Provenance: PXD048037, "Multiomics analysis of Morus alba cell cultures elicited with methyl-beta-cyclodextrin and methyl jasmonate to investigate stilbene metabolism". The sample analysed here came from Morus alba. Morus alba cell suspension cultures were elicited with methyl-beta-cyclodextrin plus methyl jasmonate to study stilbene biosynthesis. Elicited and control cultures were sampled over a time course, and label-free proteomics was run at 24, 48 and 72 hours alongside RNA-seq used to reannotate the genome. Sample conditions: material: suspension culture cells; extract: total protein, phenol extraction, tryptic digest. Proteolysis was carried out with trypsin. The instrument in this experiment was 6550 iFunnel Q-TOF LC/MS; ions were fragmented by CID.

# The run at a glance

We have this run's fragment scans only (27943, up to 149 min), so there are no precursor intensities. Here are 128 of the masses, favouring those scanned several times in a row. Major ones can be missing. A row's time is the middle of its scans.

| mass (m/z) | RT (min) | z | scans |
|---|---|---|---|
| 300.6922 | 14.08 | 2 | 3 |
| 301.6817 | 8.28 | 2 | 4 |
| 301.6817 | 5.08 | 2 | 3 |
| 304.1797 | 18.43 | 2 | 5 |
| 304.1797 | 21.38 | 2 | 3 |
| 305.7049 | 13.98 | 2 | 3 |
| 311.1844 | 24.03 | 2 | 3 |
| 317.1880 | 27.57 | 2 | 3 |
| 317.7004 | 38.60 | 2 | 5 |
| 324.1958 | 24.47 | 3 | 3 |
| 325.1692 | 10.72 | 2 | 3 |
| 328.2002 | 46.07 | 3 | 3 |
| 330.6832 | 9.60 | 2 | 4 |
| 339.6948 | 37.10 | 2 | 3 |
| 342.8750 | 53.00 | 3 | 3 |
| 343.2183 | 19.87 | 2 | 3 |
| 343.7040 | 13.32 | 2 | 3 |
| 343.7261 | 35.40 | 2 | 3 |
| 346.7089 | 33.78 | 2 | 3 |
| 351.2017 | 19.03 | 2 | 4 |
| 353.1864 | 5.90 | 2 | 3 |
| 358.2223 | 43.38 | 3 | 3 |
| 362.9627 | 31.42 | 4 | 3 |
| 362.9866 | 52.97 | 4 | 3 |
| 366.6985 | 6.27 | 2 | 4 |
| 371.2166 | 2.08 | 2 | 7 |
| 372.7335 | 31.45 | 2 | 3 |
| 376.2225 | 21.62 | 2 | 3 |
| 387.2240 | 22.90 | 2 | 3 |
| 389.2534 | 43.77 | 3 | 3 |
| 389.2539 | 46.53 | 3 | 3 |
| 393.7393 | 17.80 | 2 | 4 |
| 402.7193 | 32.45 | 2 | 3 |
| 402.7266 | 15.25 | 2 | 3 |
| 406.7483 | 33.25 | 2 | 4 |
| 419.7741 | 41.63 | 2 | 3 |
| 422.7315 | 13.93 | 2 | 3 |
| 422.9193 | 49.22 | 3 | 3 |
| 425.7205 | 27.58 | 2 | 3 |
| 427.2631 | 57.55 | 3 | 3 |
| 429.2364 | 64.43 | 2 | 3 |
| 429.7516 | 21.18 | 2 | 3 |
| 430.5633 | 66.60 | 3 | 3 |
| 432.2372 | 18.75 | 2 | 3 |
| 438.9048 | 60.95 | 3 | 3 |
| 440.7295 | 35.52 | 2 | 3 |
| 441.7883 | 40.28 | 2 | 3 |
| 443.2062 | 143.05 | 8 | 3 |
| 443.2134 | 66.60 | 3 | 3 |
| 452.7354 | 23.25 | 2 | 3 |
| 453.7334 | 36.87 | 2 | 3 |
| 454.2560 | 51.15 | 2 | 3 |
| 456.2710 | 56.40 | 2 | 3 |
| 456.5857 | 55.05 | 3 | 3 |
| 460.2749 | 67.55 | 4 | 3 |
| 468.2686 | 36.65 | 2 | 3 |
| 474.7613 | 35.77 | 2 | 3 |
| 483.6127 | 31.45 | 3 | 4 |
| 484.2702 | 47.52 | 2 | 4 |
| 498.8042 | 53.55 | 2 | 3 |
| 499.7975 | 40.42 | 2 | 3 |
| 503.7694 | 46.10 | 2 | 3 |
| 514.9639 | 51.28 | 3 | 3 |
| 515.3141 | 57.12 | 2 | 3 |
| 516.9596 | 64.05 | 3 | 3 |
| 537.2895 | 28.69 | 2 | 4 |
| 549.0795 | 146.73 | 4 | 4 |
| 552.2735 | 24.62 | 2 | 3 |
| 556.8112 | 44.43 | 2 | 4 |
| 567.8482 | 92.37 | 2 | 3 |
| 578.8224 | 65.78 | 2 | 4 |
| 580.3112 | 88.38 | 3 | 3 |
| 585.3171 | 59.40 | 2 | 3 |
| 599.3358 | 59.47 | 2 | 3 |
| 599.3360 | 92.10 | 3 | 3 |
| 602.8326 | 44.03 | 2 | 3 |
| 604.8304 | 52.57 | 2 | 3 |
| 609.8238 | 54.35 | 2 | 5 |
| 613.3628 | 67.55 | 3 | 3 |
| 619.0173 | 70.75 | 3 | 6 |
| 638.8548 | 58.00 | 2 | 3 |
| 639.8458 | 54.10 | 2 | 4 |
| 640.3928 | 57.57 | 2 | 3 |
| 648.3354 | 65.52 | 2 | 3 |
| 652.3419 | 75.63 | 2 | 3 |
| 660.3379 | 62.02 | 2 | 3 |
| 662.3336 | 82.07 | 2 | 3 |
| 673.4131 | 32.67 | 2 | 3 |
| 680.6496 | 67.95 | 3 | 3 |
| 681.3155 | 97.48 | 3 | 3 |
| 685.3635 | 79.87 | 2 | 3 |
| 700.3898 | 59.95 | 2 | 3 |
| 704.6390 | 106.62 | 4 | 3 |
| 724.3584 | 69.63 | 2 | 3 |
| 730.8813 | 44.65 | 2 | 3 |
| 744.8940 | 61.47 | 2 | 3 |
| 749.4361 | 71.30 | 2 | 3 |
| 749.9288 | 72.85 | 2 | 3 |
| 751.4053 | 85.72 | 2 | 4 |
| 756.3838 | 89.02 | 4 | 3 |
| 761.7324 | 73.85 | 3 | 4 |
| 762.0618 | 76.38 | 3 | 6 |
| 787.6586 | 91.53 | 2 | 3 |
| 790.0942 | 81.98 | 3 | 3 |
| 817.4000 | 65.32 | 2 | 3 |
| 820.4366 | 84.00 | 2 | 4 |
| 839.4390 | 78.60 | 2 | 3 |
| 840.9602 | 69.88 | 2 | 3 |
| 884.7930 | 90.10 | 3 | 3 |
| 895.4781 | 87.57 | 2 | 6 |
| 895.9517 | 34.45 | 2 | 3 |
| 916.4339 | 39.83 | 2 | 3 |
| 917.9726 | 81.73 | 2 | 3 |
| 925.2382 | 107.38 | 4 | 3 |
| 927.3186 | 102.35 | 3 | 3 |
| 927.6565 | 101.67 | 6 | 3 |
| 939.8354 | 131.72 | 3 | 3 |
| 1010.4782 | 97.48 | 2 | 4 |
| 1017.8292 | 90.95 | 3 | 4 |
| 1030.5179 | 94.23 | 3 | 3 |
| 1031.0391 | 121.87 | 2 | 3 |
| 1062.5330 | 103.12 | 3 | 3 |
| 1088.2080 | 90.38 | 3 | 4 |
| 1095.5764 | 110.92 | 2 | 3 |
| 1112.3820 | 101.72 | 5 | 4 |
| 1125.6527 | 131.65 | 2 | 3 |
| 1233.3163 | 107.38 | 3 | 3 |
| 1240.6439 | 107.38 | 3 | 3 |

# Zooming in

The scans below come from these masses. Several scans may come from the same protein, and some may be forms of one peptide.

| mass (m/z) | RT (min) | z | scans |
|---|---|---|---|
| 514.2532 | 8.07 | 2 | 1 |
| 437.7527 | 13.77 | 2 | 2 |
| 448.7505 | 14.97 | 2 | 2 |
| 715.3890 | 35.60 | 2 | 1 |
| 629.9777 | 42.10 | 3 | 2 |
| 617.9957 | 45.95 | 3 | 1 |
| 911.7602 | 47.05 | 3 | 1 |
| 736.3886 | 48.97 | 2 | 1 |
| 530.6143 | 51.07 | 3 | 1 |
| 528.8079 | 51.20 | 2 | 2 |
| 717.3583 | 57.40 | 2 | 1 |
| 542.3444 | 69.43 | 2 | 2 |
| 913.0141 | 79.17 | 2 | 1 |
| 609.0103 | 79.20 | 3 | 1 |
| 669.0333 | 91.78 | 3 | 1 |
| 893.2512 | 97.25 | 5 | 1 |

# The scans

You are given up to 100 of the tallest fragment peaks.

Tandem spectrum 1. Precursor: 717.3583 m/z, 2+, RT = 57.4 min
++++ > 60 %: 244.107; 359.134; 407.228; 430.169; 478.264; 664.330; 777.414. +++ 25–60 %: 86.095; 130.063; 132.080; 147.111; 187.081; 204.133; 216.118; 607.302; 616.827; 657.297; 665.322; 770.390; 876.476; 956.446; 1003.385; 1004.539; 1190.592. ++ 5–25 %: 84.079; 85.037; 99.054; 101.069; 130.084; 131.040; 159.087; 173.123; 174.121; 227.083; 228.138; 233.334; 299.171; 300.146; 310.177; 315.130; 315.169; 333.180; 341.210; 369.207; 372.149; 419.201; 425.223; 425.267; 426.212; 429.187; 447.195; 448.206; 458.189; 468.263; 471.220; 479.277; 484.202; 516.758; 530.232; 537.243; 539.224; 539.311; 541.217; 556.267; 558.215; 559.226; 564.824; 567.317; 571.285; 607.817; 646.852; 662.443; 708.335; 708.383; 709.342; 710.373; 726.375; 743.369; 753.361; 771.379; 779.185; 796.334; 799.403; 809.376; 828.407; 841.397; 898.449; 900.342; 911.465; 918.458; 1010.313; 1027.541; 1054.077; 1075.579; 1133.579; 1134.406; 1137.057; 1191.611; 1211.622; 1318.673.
Call: GWDAQVLGEAPYK, high
Protein: 2,3-bisphosphoglycerate-independent phosphoglycerate mutase (L484_022764, W9SCE4, Morus notabilis)
Peak annotations:
244.107: b2
777.414: y7
407.228: y3
359.134: b3
664.330: y6
430.169: b4
478.264: y4
876.476: y8
86.095: imm L/I
770.390: b7
956.446: b9
607.302: y5
657.297: b6
1004.539: y9
147.111: y1
1190.592: y11
84.079: imm K-17
1075.579: y10
101.069: imm Q
130.084: y1-17
753.361: b7-17
315.130: internal DAQ
299.171: internal AQV
310.177: y2

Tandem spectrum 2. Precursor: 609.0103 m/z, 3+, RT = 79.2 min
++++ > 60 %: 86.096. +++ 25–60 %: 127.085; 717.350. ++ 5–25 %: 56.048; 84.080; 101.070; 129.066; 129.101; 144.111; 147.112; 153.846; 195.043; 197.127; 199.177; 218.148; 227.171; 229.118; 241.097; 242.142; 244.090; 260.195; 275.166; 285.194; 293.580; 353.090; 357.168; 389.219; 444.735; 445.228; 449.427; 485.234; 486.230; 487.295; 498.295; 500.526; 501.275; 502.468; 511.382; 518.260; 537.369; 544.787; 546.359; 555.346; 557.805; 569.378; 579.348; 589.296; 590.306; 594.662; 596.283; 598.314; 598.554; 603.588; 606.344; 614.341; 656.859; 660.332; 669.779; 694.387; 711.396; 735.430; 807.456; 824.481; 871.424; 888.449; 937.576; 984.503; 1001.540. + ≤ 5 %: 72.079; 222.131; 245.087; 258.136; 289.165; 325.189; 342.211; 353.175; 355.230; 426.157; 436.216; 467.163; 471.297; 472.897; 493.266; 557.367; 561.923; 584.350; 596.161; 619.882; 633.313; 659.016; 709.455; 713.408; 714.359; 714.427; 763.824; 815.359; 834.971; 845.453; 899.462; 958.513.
Call: LDQLQLLLK[Carbamyl]GAAENGAK, fairly high
Protein: 2,3-bisphosphoglycerate-independent phosphoglycerate mutase (L484_022764, W9SCE4, Morus notabilis)
Peak annotations:
86.096: imm L/I
717.350: y8
711.396: b6
84.080: imm K-17
589.296: y6
101.070: imm Q
824.481: b7
275.166: y3
871.424: y9-17
129.101: y1-18
444.735: y9^2+
694.387: b6-17
660.332: y7
129.066: internal GA
984.503: y10-17
937.576: b8
229.118: b2
807.456: b7-17
557.805: y11^2+
389.219: y4
501.275: y10^2+
598.314: b5
518.260: y5
485.234: internal DQLQ
147.112: y1
1001.540: y10
888.449: y9
218.148: y2
342.211: internal LK[Carbamyl]G
436.216: y9-17^2+

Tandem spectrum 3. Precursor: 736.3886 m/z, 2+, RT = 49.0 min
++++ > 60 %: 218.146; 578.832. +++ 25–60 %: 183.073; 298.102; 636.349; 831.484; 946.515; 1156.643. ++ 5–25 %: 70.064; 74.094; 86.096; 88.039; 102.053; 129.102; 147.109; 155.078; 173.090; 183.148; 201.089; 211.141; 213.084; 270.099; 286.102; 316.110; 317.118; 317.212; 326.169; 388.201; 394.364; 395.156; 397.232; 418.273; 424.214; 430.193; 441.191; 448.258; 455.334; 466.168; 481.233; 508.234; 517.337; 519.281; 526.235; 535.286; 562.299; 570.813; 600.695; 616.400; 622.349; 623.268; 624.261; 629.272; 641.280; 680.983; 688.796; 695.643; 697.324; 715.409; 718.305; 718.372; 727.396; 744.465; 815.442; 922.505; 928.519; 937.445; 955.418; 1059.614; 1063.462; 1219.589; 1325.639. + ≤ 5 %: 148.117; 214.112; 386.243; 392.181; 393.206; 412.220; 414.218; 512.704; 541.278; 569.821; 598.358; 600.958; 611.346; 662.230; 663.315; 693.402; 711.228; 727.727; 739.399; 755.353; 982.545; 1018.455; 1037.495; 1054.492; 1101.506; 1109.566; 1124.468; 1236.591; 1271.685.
Call: EADPLDSQVVTVAK, high
Protein: IAA-amino acid hydrolase ILR1-like 4 (L484_008120, W9QMT6, Morus notabilis)
Peak annotations:
578.832: y11^2+
218.146: y2
636.349: y12^2+
831.484: y8
946.515: y9
298.102: b3-18
1156.643: y11
173.090: a2
616.400: y6
70.064: imm P
88.039: imm D
183.148: internal PL-28
508.234: b5-18
418.273: y4
317.212: y3
623.268: b6-18
517.337: y5
326.169: internal DPL
201.089: b2
395.156: b4-18
316.110: b3
86.096: imm L/I
213.084: internal DP
641.280: b6
102.053: a1
744.465: y7
955.418: b9
928.519: y9-18
1059.614: y10
1325.639: b13
211.141: internal PL
129.102: y1-18
430.193: internal DSQV
569.821: y11-18^2+
1271.685: y12
1054.492: b10
1037.495: b10-17
1236.591: b12-18

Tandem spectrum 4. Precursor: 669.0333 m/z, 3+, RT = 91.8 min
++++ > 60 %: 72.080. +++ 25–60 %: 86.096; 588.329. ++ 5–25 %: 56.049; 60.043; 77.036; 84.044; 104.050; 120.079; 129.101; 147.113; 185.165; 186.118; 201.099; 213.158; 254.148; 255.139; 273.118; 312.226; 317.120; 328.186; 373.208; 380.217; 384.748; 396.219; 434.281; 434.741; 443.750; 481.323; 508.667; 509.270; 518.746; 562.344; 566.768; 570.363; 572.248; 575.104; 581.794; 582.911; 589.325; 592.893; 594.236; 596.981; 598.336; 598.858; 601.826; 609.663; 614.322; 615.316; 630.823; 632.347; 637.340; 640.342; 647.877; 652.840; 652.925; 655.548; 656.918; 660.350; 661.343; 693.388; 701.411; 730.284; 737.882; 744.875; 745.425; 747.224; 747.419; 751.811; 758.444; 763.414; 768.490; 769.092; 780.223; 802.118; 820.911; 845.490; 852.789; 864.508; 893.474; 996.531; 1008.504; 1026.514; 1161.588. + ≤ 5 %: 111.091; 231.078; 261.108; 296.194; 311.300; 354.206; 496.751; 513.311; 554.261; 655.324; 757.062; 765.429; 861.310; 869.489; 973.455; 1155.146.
Call: LFASNVLVSGMQGLGAEIAK, fairly high
Protein: E1 ubiquitin-activating enzyme (L484_011695, W9QQR2, Morus notabilis)
Peak annotations:
72.080: imm V
86.096: imm L/I
588.329: y6
758.444: y8
120.079: imm F
60.043: imm S
104.050: imm M
273.118: internal ASN
630.823: y13^2+
509.270: y10^2+
1161.588: y12
443.750: y9^2+
632.347: b6
147.113: y1
615.316: b6-17
701.411: y7
84.044: imm E-18
434.741: y9-18^2+
614.322: b6-18
312.226: internal VLV
745.425: b7
129.101: y1-18
869.489: y9-17
513.311: y5-18

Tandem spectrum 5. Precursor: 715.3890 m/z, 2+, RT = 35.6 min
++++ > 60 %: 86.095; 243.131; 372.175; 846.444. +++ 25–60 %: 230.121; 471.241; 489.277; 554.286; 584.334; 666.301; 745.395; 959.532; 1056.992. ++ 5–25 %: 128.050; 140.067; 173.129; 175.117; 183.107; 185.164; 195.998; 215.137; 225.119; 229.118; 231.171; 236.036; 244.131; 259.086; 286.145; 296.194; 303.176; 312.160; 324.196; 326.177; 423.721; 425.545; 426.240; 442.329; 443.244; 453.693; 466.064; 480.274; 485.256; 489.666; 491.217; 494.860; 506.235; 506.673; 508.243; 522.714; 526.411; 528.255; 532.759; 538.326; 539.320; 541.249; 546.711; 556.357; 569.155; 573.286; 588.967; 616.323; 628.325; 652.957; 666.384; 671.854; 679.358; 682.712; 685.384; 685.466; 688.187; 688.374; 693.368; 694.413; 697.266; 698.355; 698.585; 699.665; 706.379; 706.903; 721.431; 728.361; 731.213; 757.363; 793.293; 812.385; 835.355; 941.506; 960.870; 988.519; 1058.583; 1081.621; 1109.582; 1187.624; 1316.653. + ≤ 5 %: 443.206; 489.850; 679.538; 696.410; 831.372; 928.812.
Call: IEEVITGQASVQR, high
Protein: IAA-amino acid hydrolase ILR1-like 4 (L484_008120, W9QMT6, Morus notabilis)
Peak annotations:
243.131: b2
372.175: b3
846.444: y8
86.095: imm L/I
489.277: y4
584.334: b5
471.241: b4
745.395: y7
959.532: y9
229.118: internal EV
1058.583: y10
423.721: y8^2+
215.137: a2
303.176: y2
175.117: y1
1109.582: b11-18
1187.624: y11
941.506: b9
225.119: b2-18
480.274: y9^2+
688.374: y6
706.379: p-18^2+
685.384: b6
728.361: y7-17

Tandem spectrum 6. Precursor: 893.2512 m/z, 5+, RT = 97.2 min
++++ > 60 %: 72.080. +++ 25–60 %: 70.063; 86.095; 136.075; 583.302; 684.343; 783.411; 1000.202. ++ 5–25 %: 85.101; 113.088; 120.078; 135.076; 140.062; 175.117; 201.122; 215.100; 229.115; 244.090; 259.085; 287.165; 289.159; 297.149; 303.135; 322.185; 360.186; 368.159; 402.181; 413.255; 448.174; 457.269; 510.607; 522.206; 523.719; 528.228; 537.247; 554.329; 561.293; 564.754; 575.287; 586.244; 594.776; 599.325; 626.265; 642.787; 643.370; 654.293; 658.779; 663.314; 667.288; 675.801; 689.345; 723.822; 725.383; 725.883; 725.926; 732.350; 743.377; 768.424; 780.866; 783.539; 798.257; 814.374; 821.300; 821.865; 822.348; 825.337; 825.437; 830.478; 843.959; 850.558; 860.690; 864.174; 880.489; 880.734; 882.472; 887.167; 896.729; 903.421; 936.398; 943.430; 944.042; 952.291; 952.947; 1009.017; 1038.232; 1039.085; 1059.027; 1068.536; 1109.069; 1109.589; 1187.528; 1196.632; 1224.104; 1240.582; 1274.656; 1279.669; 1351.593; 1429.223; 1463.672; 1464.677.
Call: LREETNSNDQYLPPFVIVDEN[Deamidated]GKPVGPIVDGDAVVTFNFR, very low; LREETNSNDQYLPPFVIVDENGKPVGPIVDGDAVVTFNFR as its M+1 isotope, very low
Protein: 2,3-bisphosphoglycerate-independent phosphoglycerate mutase (L484_022764, W9SCE4, Morus notabilis), if the peptide is right
Peak annotations (top candidate):
72.080: imm V
86.095: imm L/I
783.411: y6
136.075: imm Y
684.343: y5
583.302: y4
70.063: imm P
554.329: internal PPFVI
882.472: y7
723.822: b12-17^2+
120.078: imm F
244.090: internal GDA
732.350: b12^2+
1009.017: b17^2+
675.801: b11^2+
780.866: b13^2+
322.185: y2
743.377: b6
1464.677: b12 13C
667.288: b11-17^2+
1187.528: b10
1068.536: y9
1038.232: y29^3+
1240.582: y11
1463.672: b12
175.117: y1

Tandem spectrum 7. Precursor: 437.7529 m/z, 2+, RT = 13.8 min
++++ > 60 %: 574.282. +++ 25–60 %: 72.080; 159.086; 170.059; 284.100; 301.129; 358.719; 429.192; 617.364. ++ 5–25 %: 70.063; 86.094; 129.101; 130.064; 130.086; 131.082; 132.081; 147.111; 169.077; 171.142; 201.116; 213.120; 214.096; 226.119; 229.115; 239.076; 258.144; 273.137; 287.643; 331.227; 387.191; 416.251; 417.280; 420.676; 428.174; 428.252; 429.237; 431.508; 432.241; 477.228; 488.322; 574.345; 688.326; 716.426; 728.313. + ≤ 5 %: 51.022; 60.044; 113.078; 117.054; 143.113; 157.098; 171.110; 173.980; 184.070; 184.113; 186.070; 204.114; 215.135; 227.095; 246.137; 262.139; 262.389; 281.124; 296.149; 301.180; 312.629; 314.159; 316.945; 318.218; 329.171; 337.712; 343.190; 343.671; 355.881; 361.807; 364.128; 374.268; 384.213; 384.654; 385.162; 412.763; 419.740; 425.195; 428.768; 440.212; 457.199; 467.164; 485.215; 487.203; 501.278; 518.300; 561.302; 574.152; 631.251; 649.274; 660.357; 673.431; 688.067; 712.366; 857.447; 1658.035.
Call: SAVEAVK[Carbamyl]K, fairly high
Protein: 2,3-bisphosphoglycerate-independent phosphoglycerate mutase (L484_022764, W9SCE4, Morus notabilis)
Peak annotations:
72.080: imm V
358.719: y6^2+
617.364: y5
716.426: y6
429.237: p-17^2+
131.082: a2
129.101: y1-18
258.144: b3
488.322: y4
387.191: b4
130.086: y1-17
147.111: y1
417.280: y3
318.218: y2
440.212: b5-18
60.044: a1

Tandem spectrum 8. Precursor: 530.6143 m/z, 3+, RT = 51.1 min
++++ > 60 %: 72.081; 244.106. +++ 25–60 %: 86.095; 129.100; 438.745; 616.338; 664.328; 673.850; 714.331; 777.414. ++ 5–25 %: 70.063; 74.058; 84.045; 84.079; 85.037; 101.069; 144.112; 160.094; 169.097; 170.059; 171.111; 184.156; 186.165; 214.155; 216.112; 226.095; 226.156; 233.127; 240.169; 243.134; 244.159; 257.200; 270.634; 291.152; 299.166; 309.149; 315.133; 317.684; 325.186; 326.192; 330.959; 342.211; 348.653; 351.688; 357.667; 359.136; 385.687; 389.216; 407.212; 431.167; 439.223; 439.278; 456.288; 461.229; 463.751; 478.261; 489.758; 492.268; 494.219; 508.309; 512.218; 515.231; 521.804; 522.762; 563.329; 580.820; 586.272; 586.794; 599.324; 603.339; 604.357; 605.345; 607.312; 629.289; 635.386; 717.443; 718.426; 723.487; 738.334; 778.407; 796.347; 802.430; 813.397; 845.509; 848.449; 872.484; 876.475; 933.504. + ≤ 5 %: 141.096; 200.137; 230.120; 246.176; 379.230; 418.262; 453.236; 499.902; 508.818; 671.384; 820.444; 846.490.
Against scan 1, this peptide measures about 156.12 Da heavier. The peaks in common include scan 1's y4, y5, y6, y7 and y8. Moved by the same mass: that scan's b6 to 813.397 (b7 here).
Call: RGWDAQVLGEAPYK, fairly high
Protein: 2,3-bisphosphoglycerate-independent phosphoglycerate mutase (L484_022764, W9SCE4, Morus notabilis)
Peak annotations:
72.081: imm V
664.328: y6
714.331: b6
86.095: imm L/I
438.745: y8^2+
777.414: y7
515.231: b4
586.272: b5
876.475: y8
70.063: imm P
101.069: imm Q
813.397: b7
478.261: y4
84.045: imm E-18
389.216: y7^2+
357.667: b6^2+
463.751: b8^2+
359.136: internal GWD
607.312: y5
586.794: y11-18^2+

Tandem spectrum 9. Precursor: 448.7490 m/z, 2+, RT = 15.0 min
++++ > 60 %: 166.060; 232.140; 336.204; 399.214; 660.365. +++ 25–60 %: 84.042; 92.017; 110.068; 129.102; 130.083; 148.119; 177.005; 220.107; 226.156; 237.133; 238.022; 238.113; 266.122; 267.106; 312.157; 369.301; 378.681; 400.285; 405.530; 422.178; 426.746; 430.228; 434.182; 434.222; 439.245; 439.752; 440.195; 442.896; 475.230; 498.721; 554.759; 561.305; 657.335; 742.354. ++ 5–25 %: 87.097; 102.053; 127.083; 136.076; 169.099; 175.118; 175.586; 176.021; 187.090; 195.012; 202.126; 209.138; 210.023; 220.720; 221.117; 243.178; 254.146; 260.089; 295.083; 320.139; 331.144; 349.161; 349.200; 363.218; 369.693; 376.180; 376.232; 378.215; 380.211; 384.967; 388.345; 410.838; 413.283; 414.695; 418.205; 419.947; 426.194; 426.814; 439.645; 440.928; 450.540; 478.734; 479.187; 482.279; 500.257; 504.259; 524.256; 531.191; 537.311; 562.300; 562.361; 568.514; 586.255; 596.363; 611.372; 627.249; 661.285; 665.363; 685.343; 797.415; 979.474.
Call: VHVLTDGR, fairly high
Protein: 2,3-bisphosphoglycerate-independent phosphoglycerate mutase (L484_022764, W9SCE4, Morus notabilis)
Peak annotations:
399.214: y7^2+
232.140: y2
660.365: y6
336.204: b3
439.752: p-18^2+
237.133: b2
561.305: y5
665.363: b6
175.118: y1
797.415: y7
209.138: a2

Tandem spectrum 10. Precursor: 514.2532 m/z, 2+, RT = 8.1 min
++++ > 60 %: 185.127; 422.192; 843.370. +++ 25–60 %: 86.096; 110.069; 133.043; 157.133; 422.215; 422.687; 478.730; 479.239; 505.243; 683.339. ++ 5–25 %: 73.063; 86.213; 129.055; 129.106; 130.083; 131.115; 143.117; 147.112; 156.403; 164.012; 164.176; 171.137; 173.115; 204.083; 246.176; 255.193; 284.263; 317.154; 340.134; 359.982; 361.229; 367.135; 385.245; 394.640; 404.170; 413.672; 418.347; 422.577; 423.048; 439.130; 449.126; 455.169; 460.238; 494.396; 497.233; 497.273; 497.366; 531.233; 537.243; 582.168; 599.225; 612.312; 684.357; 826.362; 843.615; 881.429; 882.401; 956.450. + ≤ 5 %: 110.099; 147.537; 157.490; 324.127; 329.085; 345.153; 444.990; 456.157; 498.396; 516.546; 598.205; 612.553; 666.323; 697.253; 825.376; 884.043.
Call: ALC[Carbamidomethyl]ADHNVK, high
Protein: 40S ribosomal protein S12 (L484_003301, W9RC98, Morus notabilis)
Peak annotations:
422.192: y7^2+
843.370: y7
185.127: b2
86.096: imm L/I
157.133: a2
683.339: y6
110.069: imm H
478.730: y8^2+
505.243: p-18^2+
133.043: imm C(cam)
612.312: y5
147.112: y1
413.672: y7-17^2+
497.273: y4
130.083: y1-17
367.135: internal DHN
826.362: y7-17
531.233: b5
246.176: y2
956.450: y8
324.127: internal ADH
345.153: b3
666.323: y6-17
825.376: y7-18

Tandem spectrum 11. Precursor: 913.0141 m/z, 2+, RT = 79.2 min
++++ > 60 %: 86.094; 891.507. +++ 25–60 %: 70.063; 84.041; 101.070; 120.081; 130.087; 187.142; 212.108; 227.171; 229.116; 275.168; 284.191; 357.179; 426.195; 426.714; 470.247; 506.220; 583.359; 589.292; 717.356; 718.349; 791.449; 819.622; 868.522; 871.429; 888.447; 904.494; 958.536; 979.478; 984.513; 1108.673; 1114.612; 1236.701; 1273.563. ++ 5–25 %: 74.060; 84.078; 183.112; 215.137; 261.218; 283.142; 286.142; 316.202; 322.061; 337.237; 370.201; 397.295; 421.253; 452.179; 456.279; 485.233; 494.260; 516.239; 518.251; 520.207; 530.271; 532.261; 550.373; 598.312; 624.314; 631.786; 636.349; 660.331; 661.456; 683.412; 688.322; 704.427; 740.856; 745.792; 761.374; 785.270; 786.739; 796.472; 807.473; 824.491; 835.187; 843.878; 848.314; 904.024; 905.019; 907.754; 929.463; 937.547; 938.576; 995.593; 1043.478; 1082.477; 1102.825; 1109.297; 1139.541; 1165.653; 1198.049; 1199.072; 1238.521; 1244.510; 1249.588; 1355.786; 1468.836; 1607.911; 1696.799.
The same neutral mass as scan 2, at another charge and at about the same time. The peaks in common include that scan's b5, b7, y3, y5, y6, y7, y8 and y9.
Call: LDQLQLLLK[Carbamyl]GAAENGAK, fairly high
Protein: 2,3-bisphosphoglycerate-independent phosphoglycerate mutase (L484_022764, W9SCE4, Morus notabilis)
Peak annotations:
86.094: imm L/I
717.356: y8
357.179: b3
589.292: y6
1114.612: y11
275.168: y3
130.087: y1-17
984.513: y10-17
101.070: imm Q
888.447: y9
904.494: p-17^2+
229.116: b2
871.429: y9-17
1108.673: b9
583.359: b10^2+
518.251: y5
824.491: b7
660.331: y7
598.312: b5
485.233: internal DQLQ
1355.786: y13
1468.836: y14
904.024: p-18^2+
807.473: b7-17

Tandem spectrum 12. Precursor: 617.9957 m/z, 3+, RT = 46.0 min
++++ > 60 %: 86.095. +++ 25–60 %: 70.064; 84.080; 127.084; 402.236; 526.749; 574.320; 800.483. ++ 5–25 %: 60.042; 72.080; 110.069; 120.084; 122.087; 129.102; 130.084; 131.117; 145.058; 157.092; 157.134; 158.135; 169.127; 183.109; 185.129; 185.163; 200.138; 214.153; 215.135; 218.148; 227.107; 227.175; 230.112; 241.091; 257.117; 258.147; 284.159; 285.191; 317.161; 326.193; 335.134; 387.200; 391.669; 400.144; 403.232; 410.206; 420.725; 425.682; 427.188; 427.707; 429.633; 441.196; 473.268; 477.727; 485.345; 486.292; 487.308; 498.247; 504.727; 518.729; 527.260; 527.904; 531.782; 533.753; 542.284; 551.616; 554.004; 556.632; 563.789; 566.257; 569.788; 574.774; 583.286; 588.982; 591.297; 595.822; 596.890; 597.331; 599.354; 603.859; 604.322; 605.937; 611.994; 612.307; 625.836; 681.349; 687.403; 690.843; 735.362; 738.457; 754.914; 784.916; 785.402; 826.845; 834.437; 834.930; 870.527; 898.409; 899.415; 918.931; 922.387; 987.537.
Call: ALC[Carbamidomethyl]ADHNVK[Carbamyl]LITAPSAK, fairly high
Protein: 40S ribosomal protein S12 (L484_003301, W9RC98, Morus notabilis)
Peak annotations:
86.095: imm L/I
526.749: b9^2+
574.320: y6
70.064: imm P
402.236: y4
800.483: y8
84.080: imm K-17
687.403: y7
473.268: y5
583.286: b10^2+
110.069: imm H
486.292: y9^2+
574.774: b10-17^2+
157.134: a2
611.994: p-18^3+
681.349: b12-18^2+
129.102: y1-18
185.129: b2
441.196: b8^2+
218.148: y2
834.437: y15^2+
391.669: b7^2+
200.138: y2-18
72.080: imm V
130.084: y1-17
317.161: a3

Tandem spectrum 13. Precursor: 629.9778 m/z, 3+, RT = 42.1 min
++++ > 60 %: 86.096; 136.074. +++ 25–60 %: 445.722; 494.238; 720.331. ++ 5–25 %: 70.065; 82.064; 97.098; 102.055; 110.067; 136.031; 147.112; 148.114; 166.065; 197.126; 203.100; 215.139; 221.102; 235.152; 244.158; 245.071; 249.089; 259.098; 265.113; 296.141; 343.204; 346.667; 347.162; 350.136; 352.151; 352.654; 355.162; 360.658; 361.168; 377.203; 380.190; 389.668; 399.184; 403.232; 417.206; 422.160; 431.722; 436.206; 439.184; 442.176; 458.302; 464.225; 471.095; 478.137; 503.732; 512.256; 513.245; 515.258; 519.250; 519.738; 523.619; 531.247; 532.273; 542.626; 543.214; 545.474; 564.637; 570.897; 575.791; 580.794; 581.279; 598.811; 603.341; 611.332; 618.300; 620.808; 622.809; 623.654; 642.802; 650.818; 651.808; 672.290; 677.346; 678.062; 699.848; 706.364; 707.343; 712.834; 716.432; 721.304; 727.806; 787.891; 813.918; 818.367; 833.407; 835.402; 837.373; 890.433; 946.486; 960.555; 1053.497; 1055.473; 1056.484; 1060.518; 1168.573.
Call: IHENPELGYEEIETSK, fairly high
Protein: IAA-amino acid hydrolase ILR1-like 4 (L484_008120, W9QMT6, Morus notabilis)
Peak annotations:
86.096: imm L/I
136.074: imm Y
445.722: b8^2+
720.331: b6
494.238: b4
417.206: b7^2+
70.065: imm P
835.402: y7
712.834: b12^2+
1056.484: y9 13C
1055.473: y9
890.433: b8
102.055: imm E
706.364: y6
352.151: b6-17^2+
1053.497: b9
575.791: y10-18^2+
818.367: y7-17
833.407: b7
380.190: b3
1168.573: y10
147.112: y1
350.136: internal GYE
519.250: y9-18^2+
519.738: y9-17^2+

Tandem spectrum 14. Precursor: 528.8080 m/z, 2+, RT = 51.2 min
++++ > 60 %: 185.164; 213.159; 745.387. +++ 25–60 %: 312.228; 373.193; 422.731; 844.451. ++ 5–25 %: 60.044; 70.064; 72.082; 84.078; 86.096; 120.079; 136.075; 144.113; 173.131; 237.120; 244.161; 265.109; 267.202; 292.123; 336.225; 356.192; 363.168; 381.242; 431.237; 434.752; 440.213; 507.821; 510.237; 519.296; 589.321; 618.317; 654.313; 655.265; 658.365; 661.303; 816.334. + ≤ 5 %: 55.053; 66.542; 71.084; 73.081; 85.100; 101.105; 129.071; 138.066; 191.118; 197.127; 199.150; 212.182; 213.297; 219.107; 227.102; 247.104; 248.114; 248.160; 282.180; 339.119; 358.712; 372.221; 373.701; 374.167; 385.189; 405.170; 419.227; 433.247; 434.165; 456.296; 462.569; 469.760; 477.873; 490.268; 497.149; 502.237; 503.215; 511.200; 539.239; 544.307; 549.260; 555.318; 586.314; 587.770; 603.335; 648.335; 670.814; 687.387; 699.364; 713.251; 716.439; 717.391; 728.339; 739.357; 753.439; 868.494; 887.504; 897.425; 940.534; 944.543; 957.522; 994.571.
Call: VIVPEFQPK, high
Protein: E1 ubiquitin-activating enzyme (L484_011695, W9QQR2, Morus notabilis)
Peak annotations:
213.159: b2
745.387: y6
185.164: a2
422.731: y7^2+
373.193: y6^2+
312.228: b3
844.451: y7
86.096: imm L/I
120.079: imm F
72.082: imm V
70.064: imm P
244.161: y2
519.296: y4
648.335: y5
372.221: y3
374.167: internal PEF
957.522: y8
227.102: internal PE
197.127: internal VP

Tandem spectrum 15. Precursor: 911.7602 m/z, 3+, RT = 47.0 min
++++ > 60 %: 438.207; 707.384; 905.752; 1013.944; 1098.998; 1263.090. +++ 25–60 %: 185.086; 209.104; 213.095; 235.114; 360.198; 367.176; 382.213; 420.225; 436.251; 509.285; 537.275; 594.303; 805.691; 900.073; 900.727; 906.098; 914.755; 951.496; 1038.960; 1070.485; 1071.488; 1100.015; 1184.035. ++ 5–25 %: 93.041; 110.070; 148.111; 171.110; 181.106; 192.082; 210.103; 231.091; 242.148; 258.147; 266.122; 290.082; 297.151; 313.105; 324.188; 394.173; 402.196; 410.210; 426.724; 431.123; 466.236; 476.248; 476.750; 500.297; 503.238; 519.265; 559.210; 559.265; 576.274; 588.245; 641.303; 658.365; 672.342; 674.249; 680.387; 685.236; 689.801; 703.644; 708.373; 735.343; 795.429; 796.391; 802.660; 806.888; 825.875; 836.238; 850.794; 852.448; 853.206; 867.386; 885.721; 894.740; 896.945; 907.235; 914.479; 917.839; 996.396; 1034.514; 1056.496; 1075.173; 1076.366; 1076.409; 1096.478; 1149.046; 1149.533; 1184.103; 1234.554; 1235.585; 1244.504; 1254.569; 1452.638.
Call: AHGTAVGLPTEDDMGNSEVGHNALGAGR, high
Protein: 2,3-bisphosphoglycerate-independent phosphoglycerate mutase (L484_022764, W9SCE4, Morus notabilis)
Peak annotations:
1013.944: y20^2+
1263.090: y26^2+
1098.998: y22^2+
707.384: b8
905.752: p-18^3+
438.207: b5
509.285: a6
594.303: b7
209.104: b2
906.098: p-17^3+
360.198: y4
537.275: b6
367.176: b4
951.496: y10
1184.035: y24^2+
1070.485: y21^2+
410.210: a5
1234.554: y25^2+
266.122: b3
181.106: a2
242.148: internal ALG
658.365: y7
426.724: y9^2+
852.448: y9
795.429: y8
1149.533: b12
1034.514: b11
110.070: imm H
1452.638: b15
735.343: y15^2+
1254.569: y26-17^2+
519.265: b6-18

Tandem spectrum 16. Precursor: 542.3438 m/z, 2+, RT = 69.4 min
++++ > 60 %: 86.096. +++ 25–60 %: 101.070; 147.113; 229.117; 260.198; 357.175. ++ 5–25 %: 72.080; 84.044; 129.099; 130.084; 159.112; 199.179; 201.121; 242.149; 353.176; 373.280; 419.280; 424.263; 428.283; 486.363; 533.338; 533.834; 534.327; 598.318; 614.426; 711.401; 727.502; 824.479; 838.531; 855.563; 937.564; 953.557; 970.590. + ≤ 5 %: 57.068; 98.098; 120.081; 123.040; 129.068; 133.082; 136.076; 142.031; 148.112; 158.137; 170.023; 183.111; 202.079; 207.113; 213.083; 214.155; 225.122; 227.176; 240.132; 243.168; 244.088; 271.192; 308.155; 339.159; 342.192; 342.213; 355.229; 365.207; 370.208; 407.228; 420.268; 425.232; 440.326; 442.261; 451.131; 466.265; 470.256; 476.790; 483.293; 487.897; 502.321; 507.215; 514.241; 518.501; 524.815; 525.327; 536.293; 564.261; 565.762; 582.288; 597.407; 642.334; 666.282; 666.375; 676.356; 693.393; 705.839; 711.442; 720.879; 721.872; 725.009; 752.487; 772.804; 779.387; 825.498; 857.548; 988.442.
Against scan 2, this peptide measures about 741.34 Da lighter. The peaks in common include that scan's b2, b5, b6, b7, b8 and y1. Shifted by that mass: that scan's y10 to 260.198 (y2 here).
Call: LDQLQLLLK, high
Protein: 2,3-bisphosphoglycerate-independent phosphoglycerate mutase (L484_022764, W9SCE4, Morus notabilis)
Peak annotations:
86.096: imm L/I
229.117: b2
260.198: y2
147.113: y1
357.175: b3
101.070: imm Q
201.121: a2
727.502: y6
614.426: y5
533.834: p-17^2+
970.590: y8
486.363: y4
855.563: y7
428.283: y7^2+
373.280: y3
84.044: imm Q-17
199.179: internal LL-28
533.338: p-18^2+
711.401: b6
824.479: b7
598.318: b5
838.531: y7-17
242.149: internal QL
937.564: b8
130.084: y1-17
953.557: y8-17
370.208: internal QLQ
470.256: b4
693.393: b6-18
442.261: a4
227.176: internal LL
214.155: internal QL-28
476.790: y8-18^2+
243.168: y2-17
483.293: internal QLQL

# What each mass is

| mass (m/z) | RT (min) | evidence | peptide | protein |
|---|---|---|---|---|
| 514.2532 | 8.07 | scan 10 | ALC[Carbamidomethyl]ADHNVK | 40S ribosomal protein S12 (W9RC98) |
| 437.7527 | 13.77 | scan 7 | SAVEAVK[Carbamyl]K | 2,3-bisphosphoglycerate-independent phosphoglycerate mutase (W9SCE4) |
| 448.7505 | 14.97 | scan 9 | VHVLTDGR | 2,3-bisphosphoglycerate-independent phosphoglycerate mutase (W9SCE4) |
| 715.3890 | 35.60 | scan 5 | IEEVITGQASVQR | IAA-amino acid hydrolase ILR1-like 4 (W9QMT6) |
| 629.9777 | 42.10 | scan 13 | IHENPELGYEEIETSK | IAA-amino acid hydrolase ILR1-like 4 (W9QMT6) |
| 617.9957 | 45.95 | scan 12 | ALC[Carbamidomethyl]ADHNVK[Carbamyl]LITAPSAK | 40S ribosomal protein S12 (W9RC98) |
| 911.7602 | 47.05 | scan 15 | AHGTAVGLPTEDDMGNSEVGHNALGAGR | 2,3-bisphosphoglycerate-independent phosphoglycerate mutase (W9SCE4) |
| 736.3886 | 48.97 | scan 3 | EADPLDSQVVTVAK | IAA-amino acid hydrolase ILR1-like 4 (W9QMT6) |
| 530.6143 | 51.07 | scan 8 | RGWDAQVLGEAPYK | 2,3-bisphosphoglycerate-independent phosphoglycerate mutase (W9SCE4) |
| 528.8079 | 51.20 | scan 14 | VIVPEFQPK | E1 ubiquitin-activating enzyme (W9QQR2) |
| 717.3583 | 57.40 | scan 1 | GWDAQVLGEAPYK | 2,3-bisphosphoglycerate-independent phosphoglycerate mutase (W9SCE4) |
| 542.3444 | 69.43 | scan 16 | LDQLQLLLK | 2,3-bisphosphoglycerate-independent phosphoglycerate mutase (W9SCE4) |
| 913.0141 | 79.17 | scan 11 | LDQLQLLLK[Carbamyl]GAAENGAK | 2,3-bisphosphoglycerate-independent phosphoglycerate mutase (W9SCE4) |
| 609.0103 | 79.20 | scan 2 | LDQLQLLLK[Carbamyl]GAAENGAK | 2,3-bisphosphoglycerate-independent phosphoglycerate mutase (W9SCE4) |
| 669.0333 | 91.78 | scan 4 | LFASNVLVSGMQGLGAEIAK | E1 ubiquitin-activating enzyme (W9QQR2) |
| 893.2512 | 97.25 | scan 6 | LREETNSNDQYLPPFVIVDEN[Deamidated]GKPVGPIVDGDAVVTFNFR (only a guess) | 2,3-bisphosphoglycerate-independent phosphoglycerate mutase (W9SCE4), if the peptide is right |

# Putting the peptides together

- Scans 1, 2, 7, 8, 9, 11, 15 and 16: 7 peptides of 2,3-bisphosphoglycerate-independent phosphoglycerate mutase (L484_022764, W9SCE4, Morus notabilis). These scans cover residues 65-92, 143-159, 163-170, 223-236 and 239-246 of its 559 residues. Scan 6 may belong here too.
- Scans 3, 5 and 13: 3 peptides of IAA-amino acid hydrolase ILR1-like 4 (L484_008120, W9QMT6, Morus notabilis). These scans cover residues 59-74, 260-273 and 308-320 of its 445 residues.
- Scans 4 and 14: 2 peptides of E1 ubiquitin-activating enzyme (L484_011695, W9QQR2, Morus notabilis). These scans cover residues 105-124 and 834-842 of its 1093 residues.
- Scans 10 and 12: 2 peptides of 40S ribosomal protein S12 (L484_003301, W9RC98, Morus notabilis). These scans cover residues 56-72 of its 120 residues.